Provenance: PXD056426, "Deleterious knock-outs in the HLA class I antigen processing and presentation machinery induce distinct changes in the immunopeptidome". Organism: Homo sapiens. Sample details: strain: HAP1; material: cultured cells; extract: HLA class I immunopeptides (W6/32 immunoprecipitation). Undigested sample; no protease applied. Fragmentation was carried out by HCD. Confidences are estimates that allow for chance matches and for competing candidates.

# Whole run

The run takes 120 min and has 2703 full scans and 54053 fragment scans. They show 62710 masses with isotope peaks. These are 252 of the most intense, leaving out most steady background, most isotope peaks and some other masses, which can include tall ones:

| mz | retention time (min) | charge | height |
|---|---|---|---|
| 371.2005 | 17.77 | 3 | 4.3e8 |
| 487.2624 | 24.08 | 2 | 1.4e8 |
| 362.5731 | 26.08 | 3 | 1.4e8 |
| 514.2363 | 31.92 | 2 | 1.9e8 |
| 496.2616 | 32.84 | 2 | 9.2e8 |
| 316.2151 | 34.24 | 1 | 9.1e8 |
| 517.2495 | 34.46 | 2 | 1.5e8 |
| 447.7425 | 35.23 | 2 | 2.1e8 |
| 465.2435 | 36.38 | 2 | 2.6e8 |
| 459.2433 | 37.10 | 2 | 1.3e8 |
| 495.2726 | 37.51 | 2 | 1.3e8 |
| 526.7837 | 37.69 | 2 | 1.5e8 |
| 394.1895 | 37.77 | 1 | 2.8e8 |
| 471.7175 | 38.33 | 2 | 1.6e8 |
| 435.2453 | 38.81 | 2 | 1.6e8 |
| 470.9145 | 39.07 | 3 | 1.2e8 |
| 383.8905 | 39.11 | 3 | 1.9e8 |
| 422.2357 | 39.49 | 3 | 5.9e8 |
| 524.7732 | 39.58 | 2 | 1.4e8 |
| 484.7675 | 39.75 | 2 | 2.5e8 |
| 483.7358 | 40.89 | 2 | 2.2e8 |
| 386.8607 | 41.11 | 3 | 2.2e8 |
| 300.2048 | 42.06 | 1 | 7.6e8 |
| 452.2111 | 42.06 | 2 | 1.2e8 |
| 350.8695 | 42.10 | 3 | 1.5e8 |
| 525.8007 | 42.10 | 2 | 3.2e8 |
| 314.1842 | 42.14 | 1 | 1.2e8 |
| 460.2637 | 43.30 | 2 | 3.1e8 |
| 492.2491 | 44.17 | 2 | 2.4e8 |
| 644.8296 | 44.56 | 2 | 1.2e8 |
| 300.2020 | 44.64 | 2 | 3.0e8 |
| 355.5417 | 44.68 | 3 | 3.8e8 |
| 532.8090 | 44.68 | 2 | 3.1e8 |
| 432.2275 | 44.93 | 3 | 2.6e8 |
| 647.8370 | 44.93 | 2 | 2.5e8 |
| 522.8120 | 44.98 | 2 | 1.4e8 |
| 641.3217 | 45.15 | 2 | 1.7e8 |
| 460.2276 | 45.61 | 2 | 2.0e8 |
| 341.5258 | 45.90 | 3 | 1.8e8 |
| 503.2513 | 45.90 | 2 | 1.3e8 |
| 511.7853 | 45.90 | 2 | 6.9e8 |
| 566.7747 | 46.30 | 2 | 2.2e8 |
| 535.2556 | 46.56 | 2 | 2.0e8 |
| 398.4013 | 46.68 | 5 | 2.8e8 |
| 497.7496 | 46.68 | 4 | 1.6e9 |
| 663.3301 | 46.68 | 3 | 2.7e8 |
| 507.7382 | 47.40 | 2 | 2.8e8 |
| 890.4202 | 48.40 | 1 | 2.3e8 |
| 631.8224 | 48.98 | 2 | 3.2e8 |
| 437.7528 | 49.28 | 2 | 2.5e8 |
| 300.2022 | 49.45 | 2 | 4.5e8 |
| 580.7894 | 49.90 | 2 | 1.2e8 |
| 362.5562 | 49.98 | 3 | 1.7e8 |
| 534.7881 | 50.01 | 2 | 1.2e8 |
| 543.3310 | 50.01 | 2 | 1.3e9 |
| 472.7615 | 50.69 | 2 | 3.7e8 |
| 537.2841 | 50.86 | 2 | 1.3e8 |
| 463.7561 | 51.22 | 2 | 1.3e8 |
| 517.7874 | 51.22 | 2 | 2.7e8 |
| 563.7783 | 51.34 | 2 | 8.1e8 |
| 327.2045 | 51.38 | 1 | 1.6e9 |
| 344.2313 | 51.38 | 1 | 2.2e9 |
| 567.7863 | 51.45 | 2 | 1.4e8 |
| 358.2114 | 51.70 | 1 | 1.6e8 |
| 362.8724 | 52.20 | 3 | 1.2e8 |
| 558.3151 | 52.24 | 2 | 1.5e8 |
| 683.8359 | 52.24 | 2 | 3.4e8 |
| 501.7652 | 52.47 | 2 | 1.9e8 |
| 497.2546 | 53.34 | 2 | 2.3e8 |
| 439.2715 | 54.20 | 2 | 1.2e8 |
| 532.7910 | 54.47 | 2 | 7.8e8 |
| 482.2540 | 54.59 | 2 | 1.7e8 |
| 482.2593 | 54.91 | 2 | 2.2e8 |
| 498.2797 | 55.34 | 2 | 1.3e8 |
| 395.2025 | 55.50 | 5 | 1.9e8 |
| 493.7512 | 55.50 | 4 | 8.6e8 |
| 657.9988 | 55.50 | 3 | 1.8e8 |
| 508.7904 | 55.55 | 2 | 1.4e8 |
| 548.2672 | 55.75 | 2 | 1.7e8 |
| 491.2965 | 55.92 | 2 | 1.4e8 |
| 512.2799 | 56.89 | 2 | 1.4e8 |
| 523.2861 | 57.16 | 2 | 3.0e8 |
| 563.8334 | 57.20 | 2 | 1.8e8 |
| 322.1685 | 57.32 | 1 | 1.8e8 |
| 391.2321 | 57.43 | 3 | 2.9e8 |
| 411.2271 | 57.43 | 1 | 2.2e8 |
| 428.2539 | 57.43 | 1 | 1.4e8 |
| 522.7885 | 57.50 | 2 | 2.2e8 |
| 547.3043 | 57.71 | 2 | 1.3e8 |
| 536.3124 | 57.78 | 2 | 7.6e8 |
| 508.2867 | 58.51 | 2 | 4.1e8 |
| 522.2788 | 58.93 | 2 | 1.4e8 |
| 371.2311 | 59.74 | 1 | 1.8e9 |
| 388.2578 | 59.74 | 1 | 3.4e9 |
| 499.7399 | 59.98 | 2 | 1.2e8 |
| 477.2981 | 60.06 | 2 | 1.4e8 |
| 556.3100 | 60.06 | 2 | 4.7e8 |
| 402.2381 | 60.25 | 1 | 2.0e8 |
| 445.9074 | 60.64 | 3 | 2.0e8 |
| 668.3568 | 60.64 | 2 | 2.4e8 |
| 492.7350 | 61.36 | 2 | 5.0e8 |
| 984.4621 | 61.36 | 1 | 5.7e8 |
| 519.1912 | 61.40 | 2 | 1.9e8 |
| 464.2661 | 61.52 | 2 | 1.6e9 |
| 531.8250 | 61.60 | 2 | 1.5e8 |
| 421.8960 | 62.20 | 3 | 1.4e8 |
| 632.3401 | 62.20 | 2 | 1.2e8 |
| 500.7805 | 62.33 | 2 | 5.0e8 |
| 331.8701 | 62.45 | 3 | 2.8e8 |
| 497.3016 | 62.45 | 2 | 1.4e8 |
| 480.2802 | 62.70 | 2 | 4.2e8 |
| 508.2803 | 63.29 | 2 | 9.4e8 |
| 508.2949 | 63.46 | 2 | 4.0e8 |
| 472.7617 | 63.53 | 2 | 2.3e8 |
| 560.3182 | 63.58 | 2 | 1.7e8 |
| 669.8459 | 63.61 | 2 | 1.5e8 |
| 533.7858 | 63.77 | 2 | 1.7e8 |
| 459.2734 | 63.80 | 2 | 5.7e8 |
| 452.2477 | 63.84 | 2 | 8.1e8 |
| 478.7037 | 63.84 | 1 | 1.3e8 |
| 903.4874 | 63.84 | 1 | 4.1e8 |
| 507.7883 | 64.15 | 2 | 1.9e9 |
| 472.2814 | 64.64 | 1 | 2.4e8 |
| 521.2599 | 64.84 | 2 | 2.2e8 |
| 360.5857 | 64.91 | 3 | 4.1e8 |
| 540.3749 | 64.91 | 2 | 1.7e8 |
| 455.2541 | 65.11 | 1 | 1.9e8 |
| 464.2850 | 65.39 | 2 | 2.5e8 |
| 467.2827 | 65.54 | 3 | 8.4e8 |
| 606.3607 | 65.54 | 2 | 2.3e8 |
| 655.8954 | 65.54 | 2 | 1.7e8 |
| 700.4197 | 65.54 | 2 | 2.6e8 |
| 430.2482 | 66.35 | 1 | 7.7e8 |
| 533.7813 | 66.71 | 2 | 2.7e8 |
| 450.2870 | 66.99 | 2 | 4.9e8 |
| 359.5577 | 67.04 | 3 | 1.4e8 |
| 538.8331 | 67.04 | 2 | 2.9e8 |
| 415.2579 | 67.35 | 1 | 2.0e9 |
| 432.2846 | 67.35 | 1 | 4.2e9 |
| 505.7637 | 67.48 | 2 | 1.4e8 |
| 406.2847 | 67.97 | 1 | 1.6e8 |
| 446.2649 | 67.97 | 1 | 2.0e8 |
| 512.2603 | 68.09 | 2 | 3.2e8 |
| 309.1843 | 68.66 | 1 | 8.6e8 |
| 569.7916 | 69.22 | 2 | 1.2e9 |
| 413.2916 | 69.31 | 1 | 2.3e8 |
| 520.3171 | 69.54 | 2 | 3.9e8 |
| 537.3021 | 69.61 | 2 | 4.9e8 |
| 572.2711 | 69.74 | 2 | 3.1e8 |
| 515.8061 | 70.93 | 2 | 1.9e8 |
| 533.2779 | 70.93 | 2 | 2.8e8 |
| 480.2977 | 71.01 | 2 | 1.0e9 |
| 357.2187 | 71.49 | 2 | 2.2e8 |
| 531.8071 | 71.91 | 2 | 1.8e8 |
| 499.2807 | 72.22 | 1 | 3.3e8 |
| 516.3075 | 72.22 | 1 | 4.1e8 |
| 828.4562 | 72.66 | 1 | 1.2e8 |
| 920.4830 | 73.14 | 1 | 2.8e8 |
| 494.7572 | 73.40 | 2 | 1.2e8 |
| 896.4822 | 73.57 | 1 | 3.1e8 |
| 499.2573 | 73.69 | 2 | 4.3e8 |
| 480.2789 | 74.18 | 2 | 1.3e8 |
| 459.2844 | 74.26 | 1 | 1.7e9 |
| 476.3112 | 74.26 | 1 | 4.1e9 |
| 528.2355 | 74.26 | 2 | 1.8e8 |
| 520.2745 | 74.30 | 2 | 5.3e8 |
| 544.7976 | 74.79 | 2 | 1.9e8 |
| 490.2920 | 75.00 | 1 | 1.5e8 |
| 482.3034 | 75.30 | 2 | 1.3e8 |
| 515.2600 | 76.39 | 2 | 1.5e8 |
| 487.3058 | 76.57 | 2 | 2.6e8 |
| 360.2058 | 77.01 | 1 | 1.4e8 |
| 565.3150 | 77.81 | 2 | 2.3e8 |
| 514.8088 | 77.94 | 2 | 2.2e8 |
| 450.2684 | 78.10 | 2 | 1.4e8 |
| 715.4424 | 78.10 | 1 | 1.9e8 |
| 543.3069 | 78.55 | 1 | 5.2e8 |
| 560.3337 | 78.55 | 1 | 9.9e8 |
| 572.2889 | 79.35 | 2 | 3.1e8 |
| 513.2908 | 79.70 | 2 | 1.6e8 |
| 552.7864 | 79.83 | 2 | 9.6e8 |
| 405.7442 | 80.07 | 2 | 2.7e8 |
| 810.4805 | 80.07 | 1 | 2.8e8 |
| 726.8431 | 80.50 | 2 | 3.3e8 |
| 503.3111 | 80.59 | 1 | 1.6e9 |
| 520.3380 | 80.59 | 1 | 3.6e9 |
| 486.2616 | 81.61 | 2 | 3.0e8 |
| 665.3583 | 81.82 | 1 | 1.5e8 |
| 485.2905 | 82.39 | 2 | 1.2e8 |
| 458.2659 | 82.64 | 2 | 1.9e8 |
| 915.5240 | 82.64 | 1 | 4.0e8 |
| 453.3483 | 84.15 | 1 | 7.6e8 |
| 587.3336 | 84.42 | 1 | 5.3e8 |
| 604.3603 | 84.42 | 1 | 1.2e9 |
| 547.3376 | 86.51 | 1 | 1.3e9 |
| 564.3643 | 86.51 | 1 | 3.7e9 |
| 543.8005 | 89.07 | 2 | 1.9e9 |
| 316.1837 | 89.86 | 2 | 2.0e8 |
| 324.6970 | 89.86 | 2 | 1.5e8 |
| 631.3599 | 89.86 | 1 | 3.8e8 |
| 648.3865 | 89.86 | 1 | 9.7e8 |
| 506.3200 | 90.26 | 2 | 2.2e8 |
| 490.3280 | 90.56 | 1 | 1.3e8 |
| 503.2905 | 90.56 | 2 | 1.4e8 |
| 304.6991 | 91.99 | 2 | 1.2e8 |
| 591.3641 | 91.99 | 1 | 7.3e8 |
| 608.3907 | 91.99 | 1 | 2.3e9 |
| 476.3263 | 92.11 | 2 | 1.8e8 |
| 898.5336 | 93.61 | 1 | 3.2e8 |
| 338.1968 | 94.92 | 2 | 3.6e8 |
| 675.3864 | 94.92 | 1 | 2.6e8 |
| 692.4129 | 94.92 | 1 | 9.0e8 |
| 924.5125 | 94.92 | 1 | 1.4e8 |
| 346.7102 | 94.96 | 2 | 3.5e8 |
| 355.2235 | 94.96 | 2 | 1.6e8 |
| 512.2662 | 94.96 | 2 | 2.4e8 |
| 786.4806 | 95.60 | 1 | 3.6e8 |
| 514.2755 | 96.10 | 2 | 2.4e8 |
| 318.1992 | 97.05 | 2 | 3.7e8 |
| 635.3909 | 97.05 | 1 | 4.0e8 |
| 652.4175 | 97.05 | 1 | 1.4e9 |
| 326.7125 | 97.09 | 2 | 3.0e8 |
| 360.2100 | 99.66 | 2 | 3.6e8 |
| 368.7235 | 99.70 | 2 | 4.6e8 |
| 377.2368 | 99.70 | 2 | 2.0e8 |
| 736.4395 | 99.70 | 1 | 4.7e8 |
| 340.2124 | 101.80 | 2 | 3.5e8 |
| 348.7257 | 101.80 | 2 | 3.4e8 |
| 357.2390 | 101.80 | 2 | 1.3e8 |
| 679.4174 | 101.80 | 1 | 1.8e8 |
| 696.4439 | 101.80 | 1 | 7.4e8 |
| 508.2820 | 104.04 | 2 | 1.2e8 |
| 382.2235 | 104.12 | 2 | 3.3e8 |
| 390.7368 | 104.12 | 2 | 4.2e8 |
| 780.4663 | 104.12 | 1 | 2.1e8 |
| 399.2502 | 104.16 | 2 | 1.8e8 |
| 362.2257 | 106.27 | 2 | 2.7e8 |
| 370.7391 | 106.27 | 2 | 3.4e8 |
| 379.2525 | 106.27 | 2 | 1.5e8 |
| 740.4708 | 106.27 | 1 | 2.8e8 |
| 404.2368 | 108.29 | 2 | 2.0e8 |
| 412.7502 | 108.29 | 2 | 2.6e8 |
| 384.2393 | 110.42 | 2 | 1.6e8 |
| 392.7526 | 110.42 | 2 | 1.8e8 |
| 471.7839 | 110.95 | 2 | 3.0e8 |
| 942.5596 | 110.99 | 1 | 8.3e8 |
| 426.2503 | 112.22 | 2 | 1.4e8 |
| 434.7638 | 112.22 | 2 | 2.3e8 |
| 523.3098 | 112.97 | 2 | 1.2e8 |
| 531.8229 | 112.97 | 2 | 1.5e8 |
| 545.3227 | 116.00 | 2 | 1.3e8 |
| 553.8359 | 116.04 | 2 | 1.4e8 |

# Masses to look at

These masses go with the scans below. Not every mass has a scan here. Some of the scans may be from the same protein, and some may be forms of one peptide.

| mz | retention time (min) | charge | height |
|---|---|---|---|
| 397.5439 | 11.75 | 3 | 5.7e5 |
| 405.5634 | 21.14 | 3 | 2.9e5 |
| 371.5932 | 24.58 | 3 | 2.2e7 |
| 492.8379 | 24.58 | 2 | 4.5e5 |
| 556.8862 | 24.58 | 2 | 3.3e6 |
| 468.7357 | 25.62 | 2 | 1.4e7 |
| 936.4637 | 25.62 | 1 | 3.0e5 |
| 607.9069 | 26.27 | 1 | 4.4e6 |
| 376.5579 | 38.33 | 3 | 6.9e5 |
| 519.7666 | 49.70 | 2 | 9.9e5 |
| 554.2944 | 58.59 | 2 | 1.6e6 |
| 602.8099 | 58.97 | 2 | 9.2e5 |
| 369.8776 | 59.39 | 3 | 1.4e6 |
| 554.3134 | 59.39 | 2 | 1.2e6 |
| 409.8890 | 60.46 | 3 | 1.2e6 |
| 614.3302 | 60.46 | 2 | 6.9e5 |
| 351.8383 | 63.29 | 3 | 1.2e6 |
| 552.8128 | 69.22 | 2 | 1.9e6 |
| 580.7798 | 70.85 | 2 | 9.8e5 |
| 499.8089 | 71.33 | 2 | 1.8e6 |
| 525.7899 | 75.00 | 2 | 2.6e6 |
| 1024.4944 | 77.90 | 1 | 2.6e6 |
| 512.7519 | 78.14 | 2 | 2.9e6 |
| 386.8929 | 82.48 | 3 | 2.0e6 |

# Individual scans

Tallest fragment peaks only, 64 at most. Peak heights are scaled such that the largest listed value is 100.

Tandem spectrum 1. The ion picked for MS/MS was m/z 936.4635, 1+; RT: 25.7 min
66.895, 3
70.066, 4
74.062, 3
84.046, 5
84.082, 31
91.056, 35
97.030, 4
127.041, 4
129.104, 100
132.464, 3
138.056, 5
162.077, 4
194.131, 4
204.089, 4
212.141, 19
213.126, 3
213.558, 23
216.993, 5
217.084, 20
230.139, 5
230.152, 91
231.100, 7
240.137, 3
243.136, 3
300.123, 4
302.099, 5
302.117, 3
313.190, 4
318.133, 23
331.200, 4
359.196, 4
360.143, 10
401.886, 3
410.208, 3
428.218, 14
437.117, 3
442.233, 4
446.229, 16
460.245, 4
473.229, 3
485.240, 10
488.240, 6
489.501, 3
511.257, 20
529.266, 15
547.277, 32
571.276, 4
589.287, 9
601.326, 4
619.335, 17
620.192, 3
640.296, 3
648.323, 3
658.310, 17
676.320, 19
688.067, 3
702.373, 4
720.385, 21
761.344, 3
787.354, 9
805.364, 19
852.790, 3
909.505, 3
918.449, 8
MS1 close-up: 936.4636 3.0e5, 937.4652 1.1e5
Proposed peptides:
* SETKTEEL (near certain)
Source protein: Ras GTPase-activating protein-binding protein 2 (G3BP2, Q9UN86)
What each peak is:
  547.277 b5
  84.082 immonium K-NH3
  318.133 b3
  720.385 y6
  217.084 b2
  676.320 b6
  805.364 b7
  658.310 b6-H2O
  619.335 y5
  446.229 b4
  529.266 b5-H2O
  428.218 b4-H2O
  360.143 internal TEE
  787.354 b7-H2O
  918.449 p-H2O
  488.240 internal KTEE
  84.046 immonium E-H2O
  359.196 internal ETK
  460.245 internal ETKT
  331.200 internal TKT
  313.190 internal TKT-H2O
  702.373 y6-H2O
  601.326 y5-H2O
  74.062 immonium T
  243.136 y2-H2O
  648.323 a6
  473.229 y4-H2O

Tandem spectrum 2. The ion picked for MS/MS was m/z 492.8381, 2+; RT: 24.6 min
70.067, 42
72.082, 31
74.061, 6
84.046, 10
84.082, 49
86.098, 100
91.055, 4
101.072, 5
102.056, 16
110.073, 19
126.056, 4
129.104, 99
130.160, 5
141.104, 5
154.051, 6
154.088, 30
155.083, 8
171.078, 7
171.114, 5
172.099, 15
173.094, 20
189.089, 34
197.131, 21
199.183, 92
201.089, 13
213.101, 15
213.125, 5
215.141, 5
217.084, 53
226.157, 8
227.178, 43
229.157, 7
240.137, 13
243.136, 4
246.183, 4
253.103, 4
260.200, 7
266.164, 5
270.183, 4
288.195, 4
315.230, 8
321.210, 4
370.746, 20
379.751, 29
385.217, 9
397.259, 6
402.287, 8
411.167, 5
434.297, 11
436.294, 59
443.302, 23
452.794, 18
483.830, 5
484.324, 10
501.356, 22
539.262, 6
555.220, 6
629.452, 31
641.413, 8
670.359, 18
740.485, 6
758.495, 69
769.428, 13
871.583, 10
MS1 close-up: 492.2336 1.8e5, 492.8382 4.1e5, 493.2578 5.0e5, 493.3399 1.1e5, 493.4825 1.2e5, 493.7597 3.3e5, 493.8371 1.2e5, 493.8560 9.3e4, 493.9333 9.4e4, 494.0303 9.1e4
Proposed peptides:
* LLEKVRKV (near certain)
Source protein: Caveolae-associated protein 1 (CAVIN1, Q6NZI2)
What each peak is:
  86.098 immonium L/I
  199.183 a2
  758.495 y6
  436.294 y7++
  84.082 immonium K-NH3
  227.178 b2
  629.452 y5
  72.082 immonium V
  379.751 y6++
  501.356 y4
  370.746 y6-H2O++
  102.056 immonium E
  434.297 b7++
  84.046 immonium E-H2O
  871.583 y7
  315.230 y5++
  402.287 y3
  229.157 y2-NH3
  740.485 y6-H2O
  215.141 internal LE-CO
  483.830 p-H2O++
  243.136 internal LE
  246.183 y2

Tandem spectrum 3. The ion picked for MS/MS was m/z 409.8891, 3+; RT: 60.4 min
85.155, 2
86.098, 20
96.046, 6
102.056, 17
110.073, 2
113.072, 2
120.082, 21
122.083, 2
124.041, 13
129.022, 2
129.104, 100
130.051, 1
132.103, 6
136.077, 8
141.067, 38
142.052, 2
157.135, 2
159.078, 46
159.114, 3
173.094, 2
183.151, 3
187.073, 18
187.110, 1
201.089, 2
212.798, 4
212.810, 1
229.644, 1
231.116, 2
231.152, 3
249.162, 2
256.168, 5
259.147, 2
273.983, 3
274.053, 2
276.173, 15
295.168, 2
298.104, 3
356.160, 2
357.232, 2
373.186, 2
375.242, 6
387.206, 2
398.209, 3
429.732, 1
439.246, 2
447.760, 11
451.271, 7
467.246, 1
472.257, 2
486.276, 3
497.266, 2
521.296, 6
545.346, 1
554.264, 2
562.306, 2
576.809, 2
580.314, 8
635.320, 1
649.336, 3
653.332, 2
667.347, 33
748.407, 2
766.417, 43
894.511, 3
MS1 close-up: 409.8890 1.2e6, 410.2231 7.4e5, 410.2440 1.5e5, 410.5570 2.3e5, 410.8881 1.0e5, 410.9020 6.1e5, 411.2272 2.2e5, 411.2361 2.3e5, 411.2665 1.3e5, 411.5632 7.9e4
Proposed peptides:
* GEFKVSERYL (near certain)
Source protein: Branched-chain-amino-acid aminotransferase, cytosolic (BCAT1, P54687)
What each peak is:
  159.078 a2
  766.417 y6
  667.347 y5
  120.082 immonium F
  86.098 immonium L/I
  187.073 b2
  102.056 immonium E
  276.173 internal FK
  447.760 y7++
  580.314 y4
  136.077 immonium Y
  451.271 y3
  132.103 y1
  375.242 internal FKV
  521.296 y8++
  159.114 internal VS-CO
  649.336 y5-H2O
  894.511 y7
  373.186 internal SER
  439.246 y7-NH3++
  472.257 internal VSER
  748.407 y6-H2O
  576.809 y9-H2O++
  562.306 y4-H2O
  295.168 y2
  467.246 b8++
  187.110 internal VS

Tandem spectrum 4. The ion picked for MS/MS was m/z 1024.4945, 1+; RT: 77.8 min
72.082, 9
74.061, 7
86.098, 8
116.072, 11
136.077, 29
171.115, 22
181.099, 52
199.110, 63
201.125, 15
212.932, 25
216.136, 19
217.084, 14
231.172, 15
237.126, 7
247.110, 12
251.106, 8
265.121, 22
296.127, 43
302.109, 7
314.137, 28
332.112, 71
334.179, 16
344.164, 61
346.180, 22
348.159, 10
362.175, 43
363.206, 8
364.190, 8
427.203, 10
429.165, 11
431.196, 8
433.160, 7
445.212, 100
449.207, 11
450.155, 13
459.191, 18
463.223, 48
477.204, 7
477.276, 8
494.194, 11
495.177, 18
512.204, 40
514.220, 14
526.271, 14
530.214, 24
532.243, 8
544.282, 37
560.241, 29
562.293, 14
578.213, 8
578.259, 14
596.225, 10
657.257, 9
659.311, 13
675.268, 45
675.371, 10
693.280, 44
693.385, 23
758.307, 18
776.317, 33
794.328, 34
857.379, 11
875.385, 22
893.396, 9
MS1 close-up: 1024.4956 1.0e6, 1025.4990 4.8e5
Proposed peptides:
* SEDPTYTVL (near certain)
Source protein: Protein FAM43A (FAM43A, Q8N2R8)
What each peak is:
  332.112 b3
  344.164 internal PTY-H2O
  463.223 internal PTYT
  675.268 b6-H2O
  693.280 b6
  296.127 internal DPT-H2O
  362.175 internal PTY
  512.204 b5-H2O
  794.328 b7
  776.317 b7-H2O
  136.077 immonium Y
  314.137 internal DPT
  530.214 b5
  693.385 y6
  346.180 internal YTV-H2O
  875.385 b8-H2O
  231.172 y2
  562.293 internal PTYTV
  217.084 b2
  429.165 b4
  675.371 y6-H2O
  893.396 b8
  72.082 immonium V
  364.190 internal YTV
  86.098 immonium L/I
  477.276 y4-H2O
  477.204 internal DPTY
  74.061 immonium T

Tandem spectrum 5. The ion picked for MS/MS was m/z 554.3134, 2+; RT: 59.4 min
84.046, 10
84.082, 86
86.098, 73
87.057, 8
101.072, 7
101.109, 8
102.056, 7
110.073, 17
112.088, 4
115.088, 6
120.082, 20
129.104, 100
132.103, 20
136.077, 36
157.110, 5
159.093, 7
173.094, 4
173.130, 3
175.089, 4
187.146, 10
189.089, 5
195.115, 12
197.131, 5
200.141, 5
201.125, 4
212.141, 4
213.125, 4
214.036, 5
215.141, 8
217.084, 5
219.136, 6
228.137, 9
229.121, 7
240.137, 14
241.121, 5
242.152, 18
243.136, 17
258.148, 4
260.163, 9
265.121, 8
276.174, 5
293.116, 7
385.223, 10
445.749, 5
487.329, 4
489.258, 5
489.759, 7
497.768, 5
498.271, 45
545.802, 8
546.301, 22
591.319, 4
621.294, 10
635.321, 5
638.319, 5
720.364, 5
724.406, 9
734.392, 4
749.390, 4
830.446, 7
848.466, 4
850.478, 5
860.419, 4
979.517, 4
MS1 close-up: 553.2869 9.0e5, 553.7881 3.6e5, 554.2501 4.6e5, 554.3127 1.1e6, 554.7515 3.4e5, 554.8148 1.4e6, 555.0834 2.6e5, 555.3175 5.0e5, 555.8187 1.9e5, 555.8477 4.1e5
Proposed peptides:
* KEESFKVQL (near certain)
Source protein: Adhesion G-protein coupled receptor V1 (ADGRV1, Q8WXG9)
What each peak is:
  84.082 immonium K-NH3
  86.098 immonium L/I
  132.103 y1
  120.082 immonium F
  242.152 y2-H2O
  243.136 y2-NH3
  240.137 b2-H2O
  621.294 b5
  84.046 immonium E-H2O
  260.163 y2
  545.802 p-NH3++
  101.109 a1
  101.072 immonium Q
  102.056 immonium E
  830.446 b7-H2O
  241.121 b2-NH3
  850.478 y7
  848.466 b7
  258.148 b2
  979.517 y8
  749.390 b6
  487.329 y4

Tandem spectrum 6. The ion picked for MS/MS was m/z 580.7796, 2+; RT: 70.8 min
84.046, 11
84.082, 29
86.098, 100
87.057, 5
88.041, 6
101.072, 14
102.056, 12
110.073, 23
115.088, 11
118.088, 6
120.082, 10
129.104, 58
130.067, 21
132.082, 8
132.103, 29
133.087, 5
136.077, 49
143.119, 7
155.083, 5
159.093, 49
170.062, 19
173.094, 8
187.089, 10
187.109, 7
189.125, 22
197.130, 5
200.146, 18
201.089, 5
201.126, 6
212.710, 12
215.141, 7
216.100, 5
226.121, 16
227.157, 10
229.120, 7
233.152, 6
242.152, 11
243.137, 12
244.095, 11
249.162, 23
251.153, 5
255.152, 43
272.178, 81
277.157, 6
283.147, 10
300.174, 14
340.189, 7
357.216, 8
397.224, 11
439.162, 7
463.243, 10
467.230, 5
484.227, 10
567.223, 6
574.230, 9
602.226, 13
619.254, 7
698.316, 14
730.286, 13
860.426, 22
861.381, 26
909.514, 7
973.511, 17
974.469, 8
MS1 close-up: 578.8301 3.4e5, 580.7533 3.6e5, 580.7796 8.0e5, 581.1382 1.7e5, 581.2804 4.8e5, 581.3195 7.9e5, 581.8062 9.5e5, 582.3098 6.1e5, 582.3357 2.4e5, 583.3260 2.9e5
Proposed peptides:
* WLYGEDHQI (near certain)
Source protein: Branched-chain-amino-acid aminotransferase, cytosolic (BCAT1, P54687)
What each peak is:
  86.098 immonium L/I
  272.178 a2
  136.077 immonium Y
  159.093 immonium W
  132.103 y1
  861.381 y7
  110.073 immonium H
  249.162 internal LY-CO
  101.072 immonium Q
  300.174 b2
  698.316 y6
  243.137 y2-NH3
  102.056 immonium E
  84.046 immonium E-H2O
  242.152 y2-H2O
  397.224 y3
  463.243 b3
  974.469 y8
  439.162 internal GEDH
  88.041 immonium D
  277.157 internal LY

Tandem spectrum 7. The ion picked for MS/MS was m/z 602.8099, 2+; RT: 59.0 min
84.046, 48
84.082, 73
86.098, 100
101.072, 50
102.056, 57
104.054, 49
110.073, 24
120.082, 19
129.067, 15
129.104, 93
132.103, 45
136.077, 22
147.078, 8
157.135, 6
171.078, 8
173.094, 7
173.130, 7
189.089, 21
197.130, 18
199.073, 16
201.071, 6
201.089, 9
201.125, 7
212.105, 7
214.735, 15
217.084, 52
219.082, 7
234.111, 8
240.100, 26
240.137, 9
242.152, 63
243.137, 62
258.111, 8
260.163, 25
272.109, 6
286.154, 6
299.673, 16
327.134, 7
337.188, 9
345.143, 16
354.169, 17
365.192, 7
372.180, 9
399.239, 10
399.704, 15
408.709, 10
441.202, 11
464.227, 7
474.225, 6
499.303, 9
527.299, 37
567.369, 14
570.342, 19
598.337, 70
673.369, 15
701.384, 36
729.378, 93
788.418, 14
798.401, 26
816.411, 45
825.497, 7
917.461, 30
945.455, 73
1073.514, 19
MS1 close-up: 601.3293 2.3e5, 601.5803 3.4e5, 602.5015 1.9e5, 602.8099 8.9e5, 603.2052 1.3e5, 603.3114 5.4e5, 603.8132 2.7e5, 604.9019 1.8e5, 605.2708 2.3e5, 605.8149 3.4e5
Proposed peptides:
* RELQAMSEQL (near certain)
Source protein: Ran-binding protein 9 (RANBP9, Q96S59)
What each peak is:
  86.098 immonium L/I
  729.378 b6
  945.455 b8
  598.337 b5
  242.152 y2-H2O
  243.137 y2-NH3
  102.056 immonium E
  217.084 internal SE
  101.072 immonium Q
  104.054 immonium M
  84.046 immonium E-H2O
  132.103 y1
  816.411 b7
  527.299 b4
  701.384 a6
  917.461 a8
  798.401 b7-H2O
  240.100 internal EQ-H2O
  260.163 y2
  189.089 internal SE-CO
  570.342 a5
  1073.514 b9
  345.143 internal SEQ
  199.073 internal SE-H2O
  299.673 b5++
  399.704 b7-H2O++
  788.418 a7
  399.239 b3
  408.709 b7++
  372.180 y3-NH3
  499.303 a4
  258.111 internal EQ
  464.227 b8-H2O++
  365.192 b6++
  327.134 internal SEQ-H2O
  219.082 internal MS
  201.071 internal MS-H2O
  286.154 b2

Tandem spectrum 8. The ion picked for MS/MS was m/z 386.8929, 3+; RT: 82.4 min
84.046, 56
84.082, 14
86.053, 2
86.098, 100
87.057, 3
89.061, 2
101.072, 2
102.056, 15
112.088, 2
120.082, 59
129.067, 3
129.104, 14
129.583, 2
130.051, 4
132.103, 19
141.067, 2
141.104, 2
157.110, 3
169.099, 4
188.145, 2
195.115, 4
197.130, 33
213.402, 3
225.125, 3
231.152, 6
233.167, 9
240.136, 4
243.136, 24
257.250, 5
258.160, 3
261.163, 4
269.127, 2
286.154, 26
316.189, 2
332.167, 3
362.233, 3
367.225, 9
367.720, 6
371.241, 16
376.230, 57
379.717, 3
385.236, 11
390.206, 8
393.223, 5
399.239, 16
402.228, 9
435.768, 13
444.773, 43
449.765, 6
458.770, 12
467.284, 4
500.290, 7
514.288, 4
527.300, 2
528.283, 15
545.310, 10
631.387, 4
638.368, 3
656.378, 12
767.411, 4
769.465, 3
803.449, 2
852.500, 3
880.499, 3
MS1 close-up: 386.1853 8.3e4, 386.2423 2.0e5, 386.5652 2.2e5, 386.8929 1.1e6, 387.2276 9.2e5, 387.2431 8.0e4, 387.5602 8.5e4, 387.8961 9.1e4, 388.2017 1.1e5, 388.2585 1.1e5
Proposed peptides:
* IEFIKHCRL (very likely)
Source protein: Coiled-coil domain-containing protein 180 (CCDC180, Q9P1Z9)
What each peak is:
  86.098 immonium L/I
  120.082 immonium F
  376.230 b6-NH3++
  84.046 immonium E-H2O
  243.136 b2
  132.103 y1
  528.283 y4
  102.056 immonium E
  84.082 immonium K-NH3
  458.770 y7++
  656.378 y5
  385.236 y6++
  390.206 b3
  631.387 b5
  514.288 b8++
  769.465 y6
  225.125 b2-H2O
  112.088 immonium R-NH3
  316.189 b5++

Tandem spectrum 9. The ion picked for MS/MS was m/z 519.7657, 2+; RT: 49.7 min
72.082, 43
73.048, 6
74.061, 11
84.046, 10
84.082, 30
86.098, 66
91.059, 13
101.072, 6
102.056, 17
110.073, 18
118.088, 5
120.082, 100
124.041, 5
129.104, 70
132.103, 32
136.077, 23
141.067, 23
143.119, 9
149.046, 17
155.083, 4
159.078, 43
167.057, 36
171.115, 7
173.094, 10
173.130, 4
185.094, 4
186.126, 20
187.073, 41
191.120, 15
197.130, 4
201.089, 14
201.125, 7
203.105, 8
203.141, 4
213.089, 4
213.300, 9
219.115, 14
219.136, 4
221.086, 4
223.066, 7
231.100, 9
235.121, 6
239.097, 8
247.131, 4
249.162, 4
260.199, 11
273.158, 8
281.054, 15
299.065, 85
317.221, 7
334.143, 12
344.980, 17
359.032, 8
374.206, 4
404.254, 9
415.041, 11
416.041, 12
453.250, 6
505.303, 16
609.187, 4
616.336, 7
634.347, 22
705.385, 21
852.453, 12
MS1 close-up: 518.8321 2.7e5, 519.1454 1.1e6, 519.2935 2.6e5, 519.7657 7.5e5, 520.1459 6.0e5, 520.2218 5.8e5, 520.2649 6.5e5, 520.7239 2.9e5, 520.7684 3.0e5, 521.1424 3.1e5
Proposed peptides:
* GEFAETSGKL (near certain)
Source protein: Adhesion G-protein coupled receptor V1 (ADGRV1, Q8WXG9)
What each peak is:
  120.082 immonium F
  86.098 immonium L/I
  159.078 a2
  187.073 b2
  132.103 y1
  84.082 immonium K-NH3
  634.347 y6
  705.385 y7
  102.056 immonium E
  505.303 y5
  852.453 y8
  334.143 b3
  74.061 immonium T
  260.199 y2
  84.046 immonium E-H2O
  404.254 y4
  273.158 internal SGK
  616.336 y6-H2O
  317.221 y3
  374.206 internal TSGK

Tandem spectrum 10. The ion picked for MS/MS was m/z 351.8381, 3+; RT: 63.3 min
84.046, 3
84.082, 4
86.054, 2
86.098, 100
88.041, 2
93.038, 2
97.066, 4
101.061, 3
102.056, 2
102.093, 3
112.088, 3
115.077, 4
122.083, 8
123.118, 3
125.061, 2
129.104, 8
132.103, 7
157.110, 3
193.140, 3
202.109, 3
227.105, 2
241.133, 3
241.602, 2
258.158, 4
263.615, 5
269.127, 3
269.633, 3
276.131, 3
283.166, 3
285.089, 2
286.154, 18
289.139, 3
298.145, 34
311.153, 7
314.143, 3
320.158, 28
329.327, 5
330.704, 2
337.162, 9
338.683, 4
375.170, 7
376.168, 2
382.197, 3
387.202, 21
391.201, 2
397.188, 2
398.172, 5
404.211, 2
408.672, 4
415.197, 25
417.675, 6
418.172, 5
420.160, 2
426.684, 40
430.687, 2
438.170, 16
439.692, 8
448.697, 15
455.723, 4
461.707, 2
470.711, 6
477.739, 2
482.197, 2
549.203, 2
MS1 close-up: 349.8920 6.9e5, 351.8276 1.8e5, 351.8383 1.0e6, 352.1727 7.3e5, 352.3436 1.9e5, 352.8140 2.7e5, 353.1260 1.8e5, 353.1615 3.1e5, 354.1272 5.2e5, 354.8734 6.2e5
Proposed peptides:
* REEMTTSSI (near certain)
Source protein: Death domain-containing protein 1 (DTHD1, Q6ZMT9)
What each peak is:
  86.098 immonium L/I
  415.197 b3
  387.202 a3
  286.154 b2
  132.103 y1
  398.172 b3-NH3
  258.158 a2
  112.088 immonium R-NH3
  269.127 b2-NH3
  84.046 immonium E-H2O
  102.056 immonium E
  397.188 b3-H2O
  461.707 b8++

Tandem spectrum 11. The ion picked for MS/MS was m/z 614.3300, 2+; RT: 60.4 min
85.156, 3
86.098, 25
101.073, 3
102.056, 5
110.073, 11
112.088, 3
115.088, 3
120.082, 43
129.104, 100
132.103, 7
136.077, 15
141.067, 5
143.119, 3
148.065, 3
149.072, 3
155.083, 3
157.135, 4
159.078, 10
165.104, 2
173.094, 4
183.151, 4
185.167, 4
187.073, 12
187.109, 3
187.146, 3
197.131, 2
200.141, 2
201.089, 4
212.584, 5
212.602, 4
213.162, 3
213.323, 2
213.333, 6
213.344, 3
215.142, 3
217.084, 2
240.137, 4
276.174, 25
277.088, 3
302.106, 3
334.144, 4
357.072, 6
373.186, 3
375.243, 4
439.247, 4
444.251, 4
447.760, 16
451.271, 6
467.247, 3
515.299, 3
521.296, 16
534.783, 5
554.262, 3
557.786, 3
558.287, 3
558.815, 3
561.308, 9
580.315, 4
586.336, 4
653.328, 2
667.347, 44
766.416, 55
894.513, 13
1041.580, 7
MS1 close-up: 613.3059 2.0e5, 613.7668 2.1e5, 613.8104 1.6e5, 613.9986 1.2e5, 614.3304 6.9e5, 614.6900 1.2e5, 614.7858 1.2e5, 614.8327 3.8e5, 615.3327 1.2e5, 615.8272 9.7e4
The same neutral mass as scan 3, in a different charge state and at about the same time. Recurring here: that scan's y1, y3, y4, y5, y6, y7, y7++ and y8++.
Proposed peptides:
* GEFKVSERYL (near certain)
Source protein: Branched-chain-amino-acid aminotransferase, cytosolic (BCAT1, P54687)
What each peak is:
  766.416 y6
  667.347 y5
  120.082 immonium F
  276.174 internal FK
  86.098 immonium L/I
  521.296 y8++
  447.760 y7++
  136.077 immonium Y
  894.513 y7
  187.073 b2
  159.078 a2
  561.308 b5
  132.103 y1
  1041.580 y8
  451.271 y3
  102.056 immonium E
  375.243 internal FKV
  334.144 b3
  444.251 internal KVSE
  580.315 y4
  439.247 y7-NH3++
  112.088 immonium R-NH3
  373.186 internal SER
  467.247 b8++
  187.109 internal VS
  217.084 internal SE

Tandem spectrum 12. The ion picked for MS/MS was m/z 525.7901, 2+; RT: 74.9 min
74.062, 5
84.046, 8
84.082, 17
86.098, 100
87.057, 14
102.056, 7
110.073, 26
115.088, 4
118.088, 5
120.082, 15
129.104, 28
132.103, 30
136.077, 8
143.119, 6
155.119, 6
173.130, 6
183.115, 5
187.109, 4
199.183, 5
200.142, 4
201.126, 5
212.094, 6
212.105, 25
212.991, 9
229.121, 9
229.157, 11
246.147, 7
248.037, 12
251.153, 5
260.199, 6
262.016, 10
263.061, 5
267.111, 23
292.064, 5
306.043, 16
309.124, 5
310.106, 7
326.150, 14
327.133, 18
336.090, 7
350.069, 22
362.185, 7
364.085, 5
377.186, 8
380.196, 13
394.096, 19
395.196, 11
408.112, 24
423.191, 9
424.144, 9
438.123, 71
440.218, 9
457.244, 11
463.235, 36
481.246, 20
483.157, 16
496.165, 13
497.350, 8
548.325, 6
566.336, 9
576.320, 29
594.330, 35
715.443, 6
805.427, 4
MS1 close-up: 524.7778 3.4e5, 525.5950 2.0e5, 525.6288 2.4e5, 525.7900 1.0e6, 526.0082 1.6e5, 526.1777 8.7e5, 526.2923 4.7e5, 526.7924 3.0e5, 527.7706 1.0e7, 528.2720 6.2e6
Proposed peptides:
* HELTIPNNL (near certain)
Source protein: Poly(rC)-binding protein 1 (PCBP1, Q15365)
What each peak is:
  86.098 immonium L/I
  463.235 b4-H2O
  594.330 b5
  132.103 y1
  576.320 b5-H2O
  110.073 immonium H
  267.111 b2
  481.246 b4
  87.057 immonium N
  326.150 internal PNN
  380.196 b3
  457.244 y4
  229.121 y2-NH3
  440.218 y4-NH3
  566.336 a5
  84.046 immonium E-H2O
  246.147 y2
  102.056 immonium E
  362.185 b3-H2O
  74.062 immonium T
  805.427 b7

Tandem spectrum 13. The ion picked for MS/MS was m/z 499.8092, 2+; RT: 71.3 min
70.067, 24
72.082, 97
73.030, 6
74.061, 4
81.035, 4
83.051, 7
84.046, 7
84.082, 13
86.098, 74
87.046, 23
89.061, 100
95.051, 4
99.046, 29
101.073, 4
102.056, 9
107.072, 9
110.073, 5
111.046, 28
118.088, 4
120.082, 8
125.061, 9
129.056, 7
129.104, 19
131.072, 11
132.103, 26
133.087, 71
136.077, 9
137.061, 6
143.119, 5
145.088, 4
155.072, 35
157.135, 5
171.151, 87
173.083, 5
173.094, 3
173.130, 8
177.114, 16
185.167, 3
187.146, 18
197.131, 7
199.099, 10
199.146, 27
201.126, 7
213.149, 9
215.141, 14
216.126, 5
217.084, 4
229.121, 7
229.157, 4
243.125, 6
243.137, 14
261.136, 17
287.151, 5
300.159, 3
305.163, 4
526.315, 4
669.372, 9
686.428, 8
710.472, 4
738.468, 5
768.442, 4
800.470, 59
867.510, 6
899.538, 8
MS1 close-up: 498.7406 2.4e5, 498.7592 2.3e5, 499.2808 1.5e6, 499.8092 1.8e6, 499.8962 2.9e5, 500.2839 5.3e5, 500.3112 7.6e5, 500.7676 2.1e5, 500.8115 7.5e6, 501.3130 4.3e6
Proposed peptides:
* VVNGRVLEL (near certain)
Source protein: RalBP1-associated Eps domain-containing protein 1 (REPS1, Q96D71)
What each peak is:
  72.082 immonium V
  171.151 a2
  86.098 immonium L/I
  800.470 y7
  199.146 b2
  132.103 y1
  243.137 y2-H2O
  102.056 immonium E
  899.538 y8
  686.428 y6
  84.046 immonium E-H2O
  867.510 b8
  738.468 b7
  710.472 a7
  526.315 b5

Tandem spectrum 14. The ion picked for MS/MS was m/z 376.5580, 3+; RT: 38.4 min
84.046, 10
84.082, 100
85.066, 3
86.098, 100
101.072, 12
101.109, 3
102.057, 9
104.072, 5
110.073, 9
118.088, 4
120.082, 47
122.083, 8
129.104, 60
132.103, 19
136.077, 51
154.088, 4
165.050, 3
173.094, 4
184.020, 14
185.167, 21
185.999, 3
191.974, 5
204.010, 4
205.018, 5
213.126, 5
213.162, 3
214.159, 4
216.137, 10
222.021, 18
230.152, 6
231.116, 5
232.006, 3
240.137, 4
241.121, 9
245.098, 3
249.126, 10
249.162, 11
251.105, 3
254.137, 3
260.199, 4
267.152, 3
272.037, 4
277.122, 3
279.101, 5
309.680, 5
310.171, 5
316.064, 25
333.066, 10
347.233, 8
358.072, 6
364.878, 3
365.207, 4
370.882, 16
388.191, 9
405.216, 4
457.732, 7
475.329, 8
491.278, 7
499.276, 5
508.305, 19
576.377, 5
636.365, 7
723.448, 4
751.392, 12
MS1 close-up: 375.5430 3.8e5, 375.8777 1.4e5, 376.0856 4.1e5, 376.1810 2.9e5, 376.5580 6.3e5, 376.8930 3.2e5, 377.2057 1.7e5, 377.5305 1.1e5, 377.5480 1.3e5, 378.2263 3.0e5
Proposed peptides:
* KEFFTKSKL (near certain)
Source protein: RalBP1-associated Eps domain-containing protein 1 (REPS1, Q96D71)
What each peak is:
  84.082 immonium K-NH3
  86.098 immonium L/I
  120.082 immonium F
  132.103 y1
  370.882 p-NH3+++
  84.046 immonium E-H2O
  388.191 b3-NH3
  241.121 b2-NH3
  102.057 immonium E
  475.329 y4
  347.233 y3
  491.278 y8-H2O++
  230.152 a2
  576.377 y5
  240.137 b2-H2O
  723.448 y6
  260.199 y2
  405.216 b3
  101.109 a1

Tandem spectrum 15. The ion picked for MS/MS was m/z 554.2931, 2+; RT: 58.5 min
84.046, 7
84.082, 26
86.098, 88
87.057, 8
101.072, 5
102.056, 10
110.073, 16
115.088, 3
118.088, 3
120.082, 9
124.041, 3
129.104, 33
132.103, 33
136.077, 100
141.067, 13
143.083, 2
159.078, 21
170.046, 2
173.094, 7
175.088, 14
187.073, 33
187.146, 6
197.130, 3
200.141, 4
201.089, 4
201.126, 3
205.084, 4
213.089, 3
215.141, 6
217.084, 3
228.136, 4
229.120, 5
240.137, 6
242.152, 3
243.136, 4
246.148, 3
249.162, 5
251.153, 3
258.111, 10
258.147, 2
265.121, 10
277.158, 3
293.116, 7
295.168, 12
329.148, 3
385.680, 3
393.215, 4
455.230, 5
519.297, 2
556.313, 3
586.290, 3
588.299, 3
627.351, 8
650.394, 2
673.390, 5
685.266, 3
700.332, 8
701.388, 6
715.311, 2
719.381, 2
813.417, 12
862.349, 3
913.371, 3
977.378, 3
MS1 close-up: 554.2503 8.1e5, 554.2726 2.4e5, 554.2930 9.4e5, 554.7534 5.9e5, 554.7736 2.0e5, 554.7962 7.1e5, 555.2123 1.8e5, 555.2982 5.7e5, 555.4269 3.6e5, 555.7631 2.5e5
Proposed peptides:
* GEAAEKNLYL (likely)
* TLENQNLYL (long shot)
More than one sequence is compatible with the scan.
Source protein: Neurofibromin (NF1, P21359), if the peptide is right
What each peak is, assuming the first:
  136.077 immonium Y
  86.098 immonium L/I
  132.103 y1
  187.073 b2
  84.082 immonium K-NH3
  159.078 a2
  813.417 b8
  295.168 y2
  102.056 immonium E
  258.111 b3
  700.332 b7
  87.057 immonium N
  84.046 immonium E-H2O
  173.094 internal EA-CO
  240.137 internal EK-H2O
  201.089 internal EA
  228.136 internal NL
  200.141 internal NL-CO
  115.088 internal AA-CO
  586.290 b6
  277.158 y2-H2O
  329.148 b4
  519.297 internal KNLY
  143.083 internal AA
  258.147 internal EK
  650.394 y5

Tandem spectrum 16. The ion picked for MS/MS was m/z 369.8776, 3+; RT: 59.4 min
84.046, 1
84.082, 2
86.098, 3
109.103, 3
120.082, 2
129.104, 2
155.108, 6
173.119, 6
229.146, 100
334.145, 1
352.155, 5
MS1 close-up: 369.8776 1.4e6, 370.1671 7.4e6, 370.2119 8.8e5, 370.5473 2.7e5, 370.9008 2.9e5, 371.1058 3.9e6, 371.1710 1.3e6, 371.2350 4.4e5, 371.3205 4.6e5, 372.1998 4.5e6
Proposed peptides:
* KEESFKVQL (toss-up)
Source protein: Adhesion G-protein coupled receptor V1 (ADGRV1, Q8WXG9), if the peptide is right
What each peak is:
  86.098 immonium L/I
  120.082 immonium F
  84.082 immonium K-NH3
  84.046 immonium E-H2O

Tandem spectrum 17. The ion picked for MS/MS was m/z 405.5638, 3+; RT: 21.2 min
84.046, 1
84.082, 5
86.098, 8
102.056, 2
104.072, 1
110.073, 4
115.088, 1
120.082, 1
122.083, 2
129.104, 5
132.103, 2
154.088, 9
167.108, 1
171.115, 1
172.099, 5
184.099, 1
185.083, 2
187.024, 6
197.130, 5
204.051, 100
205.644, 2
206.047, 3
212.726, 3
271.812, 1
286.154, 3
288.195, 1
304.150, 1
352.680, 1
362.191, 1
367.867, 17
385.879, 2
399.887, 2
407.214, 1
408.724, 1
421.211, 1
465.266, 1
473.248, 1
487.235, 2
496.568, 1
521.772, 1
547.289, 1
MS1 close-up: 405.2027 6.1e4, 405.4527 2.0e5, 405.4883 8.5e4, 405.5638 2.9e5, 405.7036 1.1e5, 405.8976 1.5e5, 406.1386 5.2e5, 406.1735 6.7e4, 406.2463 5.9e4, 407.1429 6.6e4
Proposed peptides: not identified

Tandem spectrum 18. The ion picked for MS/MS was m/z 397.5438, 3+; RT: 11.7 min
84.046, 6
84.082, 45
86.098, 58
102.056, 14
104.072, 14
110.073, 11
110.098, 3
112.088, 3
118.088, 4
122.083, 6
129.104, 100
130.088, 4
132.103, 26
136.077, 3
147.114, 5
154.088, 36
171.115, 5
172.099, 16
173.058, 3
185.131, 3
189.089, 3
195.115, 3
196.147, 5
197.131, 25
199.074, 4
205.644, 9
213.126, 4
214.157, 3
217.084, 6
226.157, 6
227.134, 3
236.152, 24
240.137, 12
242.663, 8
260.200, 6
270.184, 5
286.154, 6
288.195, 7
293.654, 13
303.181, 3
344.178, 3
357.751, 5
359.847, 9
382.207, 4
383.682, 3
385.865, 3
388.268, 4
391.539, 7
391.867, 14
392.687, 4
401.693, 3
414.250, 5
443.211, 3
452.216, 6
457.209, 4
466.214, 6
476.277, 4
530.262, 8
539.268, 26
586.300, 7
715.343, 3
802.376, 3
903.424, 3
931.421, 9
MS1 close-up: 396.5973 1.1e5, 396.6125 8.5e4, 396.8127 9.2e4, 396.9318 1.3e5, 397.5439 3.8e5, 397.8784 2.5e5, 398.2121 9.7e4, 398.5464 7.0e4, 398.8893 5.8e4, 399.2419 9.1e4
Proposed peptides:
* REKGDESEKL (near certain)
Source protein: Arf-GAP with coiled-coil, ANK repeat and PH domain-containing protein 2 (ACAP2, Q15057)
What each peak is:
  86.098 immonium L/I
  84.082 immonium K-NH3
  132.103 y1
  391.867 p-NH3+++
  102.056 immonium E
  293.654 b5++
  931.421 b8
  530.262 b9++
  391.539 p-H2O+++
  586.300 b5
  84.046 immonium E-H2O
  286.154 b2
  260.200 y2
  466.214 b8++
  414.250 b3
  476.277 y4
  392.687 b7-H2O++
  457.209 b8-H2O++
  401.693 b7++
  903.424 a8
  227.134 b4-H2O++
  715.343 b6
  112.088 immonium R-NH3
  802.376 b7

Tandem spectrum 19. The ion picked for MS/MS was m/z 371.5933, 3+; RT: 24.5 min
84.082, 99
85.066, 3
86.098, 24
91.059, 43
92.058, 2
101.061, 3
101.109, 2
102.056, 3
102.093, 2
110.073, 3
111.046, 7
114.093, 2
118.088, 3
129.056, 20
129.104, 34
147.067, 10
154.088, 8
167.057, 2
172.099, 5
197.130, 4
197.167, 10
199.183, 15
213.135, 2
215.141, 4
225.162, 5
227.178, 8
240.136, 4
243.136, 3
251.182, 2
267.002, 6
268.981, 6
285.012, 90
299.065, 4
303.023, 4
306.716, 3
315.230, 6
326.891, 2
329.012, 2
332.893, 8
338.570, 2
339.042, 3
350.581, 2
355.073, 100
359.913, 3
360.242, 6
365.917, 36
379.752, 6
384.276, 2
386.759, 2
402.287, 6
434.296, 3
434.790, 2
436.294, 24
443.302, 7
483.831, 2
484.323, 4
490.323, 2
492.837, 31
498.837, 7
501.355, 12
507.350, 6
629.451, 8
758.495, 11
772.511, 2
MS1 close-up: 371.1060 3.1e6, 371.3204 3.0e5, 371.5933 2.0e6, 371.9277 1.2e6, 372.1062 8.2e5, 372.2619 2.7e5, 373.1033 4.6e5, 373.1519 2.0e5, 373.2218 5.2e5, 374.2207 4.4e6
Against scan 2, the neutral mass is about 128.10 Da heavier. Shared peaks include that scan's y3, y4, y5, y5++, y6, y6++ and y7++.
Proposed peptides:
* KLLEKVRKV (near certain)
Source protein: Caveolae-associated protein 1 (CAVIN1, Q6NZI2)
What each peak is:
  84.082 immonium K-NH3
  365.917 p-NH3+++
  492.837 y8++
  436.294 y7++
  86.098 immonium L/I
  501.355 y4
  758.495 y6
  629.451 y5
  379.752 y6++
  315.230 y5++
  402.287 y3
  225.162 b2-NH3
  484.323 internal LLEK
  434.296 b7++
  102.056 immonium E
  118.088 y1
  434.790 b7++ isotope
  101.109 a1
  251.182 y4++
  483.831 y8-H2O++
  384.276 y3-H2O

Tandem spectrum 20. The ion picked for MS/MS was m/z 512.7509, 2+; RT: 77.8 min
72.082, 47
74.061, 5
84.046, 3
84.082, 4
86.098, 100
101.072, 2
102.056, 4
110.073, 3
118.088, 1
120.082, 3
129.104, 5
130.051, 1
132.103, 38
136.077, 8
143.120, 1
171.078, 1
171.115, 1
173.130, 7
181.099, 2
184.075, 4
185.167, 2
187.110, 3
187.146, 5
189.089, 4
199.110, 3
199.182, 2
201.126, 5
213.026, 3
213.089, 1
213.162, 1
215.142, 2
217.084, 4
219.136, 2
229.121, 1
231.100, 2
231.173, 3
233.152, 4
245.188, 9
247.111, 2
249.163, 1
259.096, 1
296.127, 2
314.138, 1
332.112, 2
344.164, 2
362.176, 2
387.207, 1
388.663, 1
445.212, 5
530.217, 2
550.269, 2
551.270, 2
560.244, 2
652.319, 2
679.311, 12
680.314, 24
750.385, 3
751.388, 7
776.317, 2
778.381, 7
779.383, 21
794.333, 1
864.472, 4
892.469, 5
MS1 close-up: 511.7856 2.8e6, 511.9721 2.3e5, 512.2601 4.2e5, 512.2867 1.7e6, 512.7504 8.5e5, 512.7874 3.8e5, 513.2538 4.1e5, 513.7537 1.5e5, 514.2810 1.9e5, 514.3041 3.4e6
The same neutral mass as scan 4, in a different charge state and at about the same time. The peaks in common include scan 4's b2, b3, b5, b7 and y2.
Proposed peptides:
* SEDPTYTVL (near certain)
Source protein: Protein FAM43A (FAM43A, Q8N2R8)
What each peak is:
  86.098 immonium L/I
  72.082 immonium V
  132.103 y1
  136.077 immonium Y
  173.130 internal TV-CO
  74.061 immonium T
  201.126 internal TV
  189.089 a2
  217.084 b2
  102.056 immonium E
  84.046 immonium E-H2O
  199.110 internal PT
  231.173 y2
  181.099 internal PT-H2O
  332.112 b3
  344.164 internal PTY-H2O
  296.127 internal DPT-H2O
  776.317 b7-H2O
  362.176 internal PTY
  530.217 b5
  314.138 internal DPT
  213.162 y2-H2O
  794.333 b7
  171.115 internal PT-CO
  213.089 internal DP

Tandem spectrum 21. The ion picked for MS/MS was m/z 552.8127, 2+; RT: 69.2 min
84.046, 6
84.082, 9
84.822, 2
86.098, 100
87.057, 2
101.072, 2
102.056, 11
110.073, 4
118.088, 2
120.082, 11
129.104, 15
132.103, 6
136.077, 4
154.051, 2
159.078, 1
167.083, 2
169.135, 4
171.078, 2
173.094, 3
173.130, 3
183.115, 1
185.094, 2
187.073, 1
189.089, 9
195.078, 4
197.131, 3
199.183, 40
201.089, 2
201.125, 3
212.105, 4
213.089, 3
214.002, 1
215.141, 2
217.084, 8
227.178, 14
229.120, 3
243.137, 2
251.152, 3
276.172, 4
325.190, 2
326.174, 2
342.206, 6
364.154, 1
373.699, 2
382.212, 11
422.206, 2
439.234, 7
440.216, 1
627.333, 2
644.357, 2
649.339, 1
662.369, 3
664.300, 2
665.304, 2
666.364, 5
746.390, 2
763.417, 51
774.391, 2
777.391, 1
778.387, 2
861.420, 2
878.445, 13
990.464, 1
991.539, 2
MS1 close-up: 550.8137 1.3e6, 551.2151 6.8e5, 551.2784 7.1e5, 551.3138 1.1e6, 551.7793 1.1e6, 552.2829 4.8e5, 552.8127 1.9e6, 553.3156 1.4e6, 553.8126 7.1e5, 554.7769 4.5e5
Proposed peptides:
* LLDPNIYRT (near certain)
Source protein: Zinc finger protein AEBP2 (AEBP2, Q6ZN18)
What each peak is:
  86.098 immonium L/I
  763.417 y6
  199.183 a2
  227.178 b2
  878.445 y7
  382.212 y6++
  102.056 y1-H2O
  439.234 y3
  342.206 b3
  212.105 internal PN
  276.172 y2
  136.077 immonium Y
  213.089 internal DP
  201.125 internal LD-CO
  229.120 internal LD
  185.094 internal DP-CO
  325.190 internal PNI
  326.174 internal LDP
  373.699 y6-NH3++
  422.206 y3-NH3
  746.390 y6-NH3
  87.057 immonium N
  991.539 y8
  861.420 y7-NH3
  644.357 internal PNIYR
  440.216 internal LDPN

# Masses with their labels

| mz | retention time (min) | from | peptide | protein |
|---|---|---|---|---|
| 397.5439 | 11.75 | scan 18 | REKGDESEKL | ACAP2 |
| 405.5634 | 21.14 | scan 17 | no label | - |
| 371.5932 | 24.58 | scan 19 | KLLEKVRKV | CAVIN1 |
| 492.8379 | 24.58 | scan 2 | LLEKVRKV | CAVIN1 |
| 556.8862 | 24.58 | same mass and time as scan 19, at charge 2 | KLLEKVRKV | CAVIN1 |
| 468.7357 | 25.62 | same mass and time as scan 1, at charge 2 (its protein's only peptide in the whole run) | SETKTEEL | G3BP2 (rests on one peptide) |
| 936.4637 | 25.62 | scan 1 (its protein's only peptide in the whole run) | SETKTEEL | G3BP2 (rests on one peptide) |
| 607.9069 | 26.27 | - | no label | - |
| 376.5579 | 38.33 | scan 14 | KEFFTKSKL | REPS1 |
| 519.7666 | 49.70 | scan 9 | GEFAETSGKL | ADGRV1 |
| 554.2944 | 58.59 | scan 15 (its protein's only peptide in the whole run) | GEAAEKNLYL (uncertain) | NF1, if the peptide is right (rests on one peptide) |
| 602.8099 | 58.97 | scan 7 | RELQAMSEQL | RANBP9 |
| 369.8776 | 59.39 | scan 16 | KEESFKVQL (uncertain) | ADGRV1, if the peptide is right |
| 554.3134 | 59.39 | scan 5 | KEESFKVQL | ADGRV1 |
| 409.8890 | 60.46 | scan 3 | GEFKVSERYL | BCAT1 |
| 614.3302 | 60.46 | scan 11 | GEFKVSERYL | BCAT1 |
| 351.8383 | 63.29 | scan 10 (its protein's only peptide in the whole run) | REEMTTSSI | DTHD1 (rests on one peptide) |
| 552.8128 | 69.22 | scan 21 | LLDPNIYRT | AEBP2 |
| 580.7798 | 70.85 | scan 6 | WLYGEDHQI | BCAT1 |
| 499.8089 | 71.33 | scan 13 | VVNGRVLEL | REPS1 |
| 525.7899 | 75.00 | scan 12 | HELTIPNNL | PCBP1 |
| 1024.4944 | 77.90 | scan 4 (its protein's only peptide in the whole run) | SEDPTYTVL | FAM43A (rests on one peptide) |
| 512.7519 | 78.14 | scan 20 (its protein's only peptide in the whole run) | SEDPTYTVL | FAM43A (rests on one peptide) |
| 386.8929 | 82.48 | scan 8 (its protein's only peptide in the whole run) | IEFIKHCRL | CCDC180 (rests on one peptide) |

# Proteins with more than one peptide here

- Scans 2 and 19: 2 peptides of Caveolae-associated protein 1 (CAVIN1, Q6NZI2). These scans cover residues 109-117 of its 390 residues.
- Scans 3, 6 and 11: 2 peptides of Branched-chain-amino-acid aminotransferase, cytosolic (BCAT1, P54687). These scans cover residues 247-255 and 302-311 of its 386 residues.
- Scans 5 and 9: 2 peptides of Adhesion G-protein coupled receptor V1 (ADGRV1, Q8WXG9). These scans cover residues 3617-3625 and 4199-4208 of its 6306 residues. Scan 16 may belong here too.
- Scans 13 and 14: 2 peptides of RalBP1-associated Eps domain-containing protein 1 (REPS1, Q96D71). These scans cover residues 30-38 and 310-318 of its 796 residues.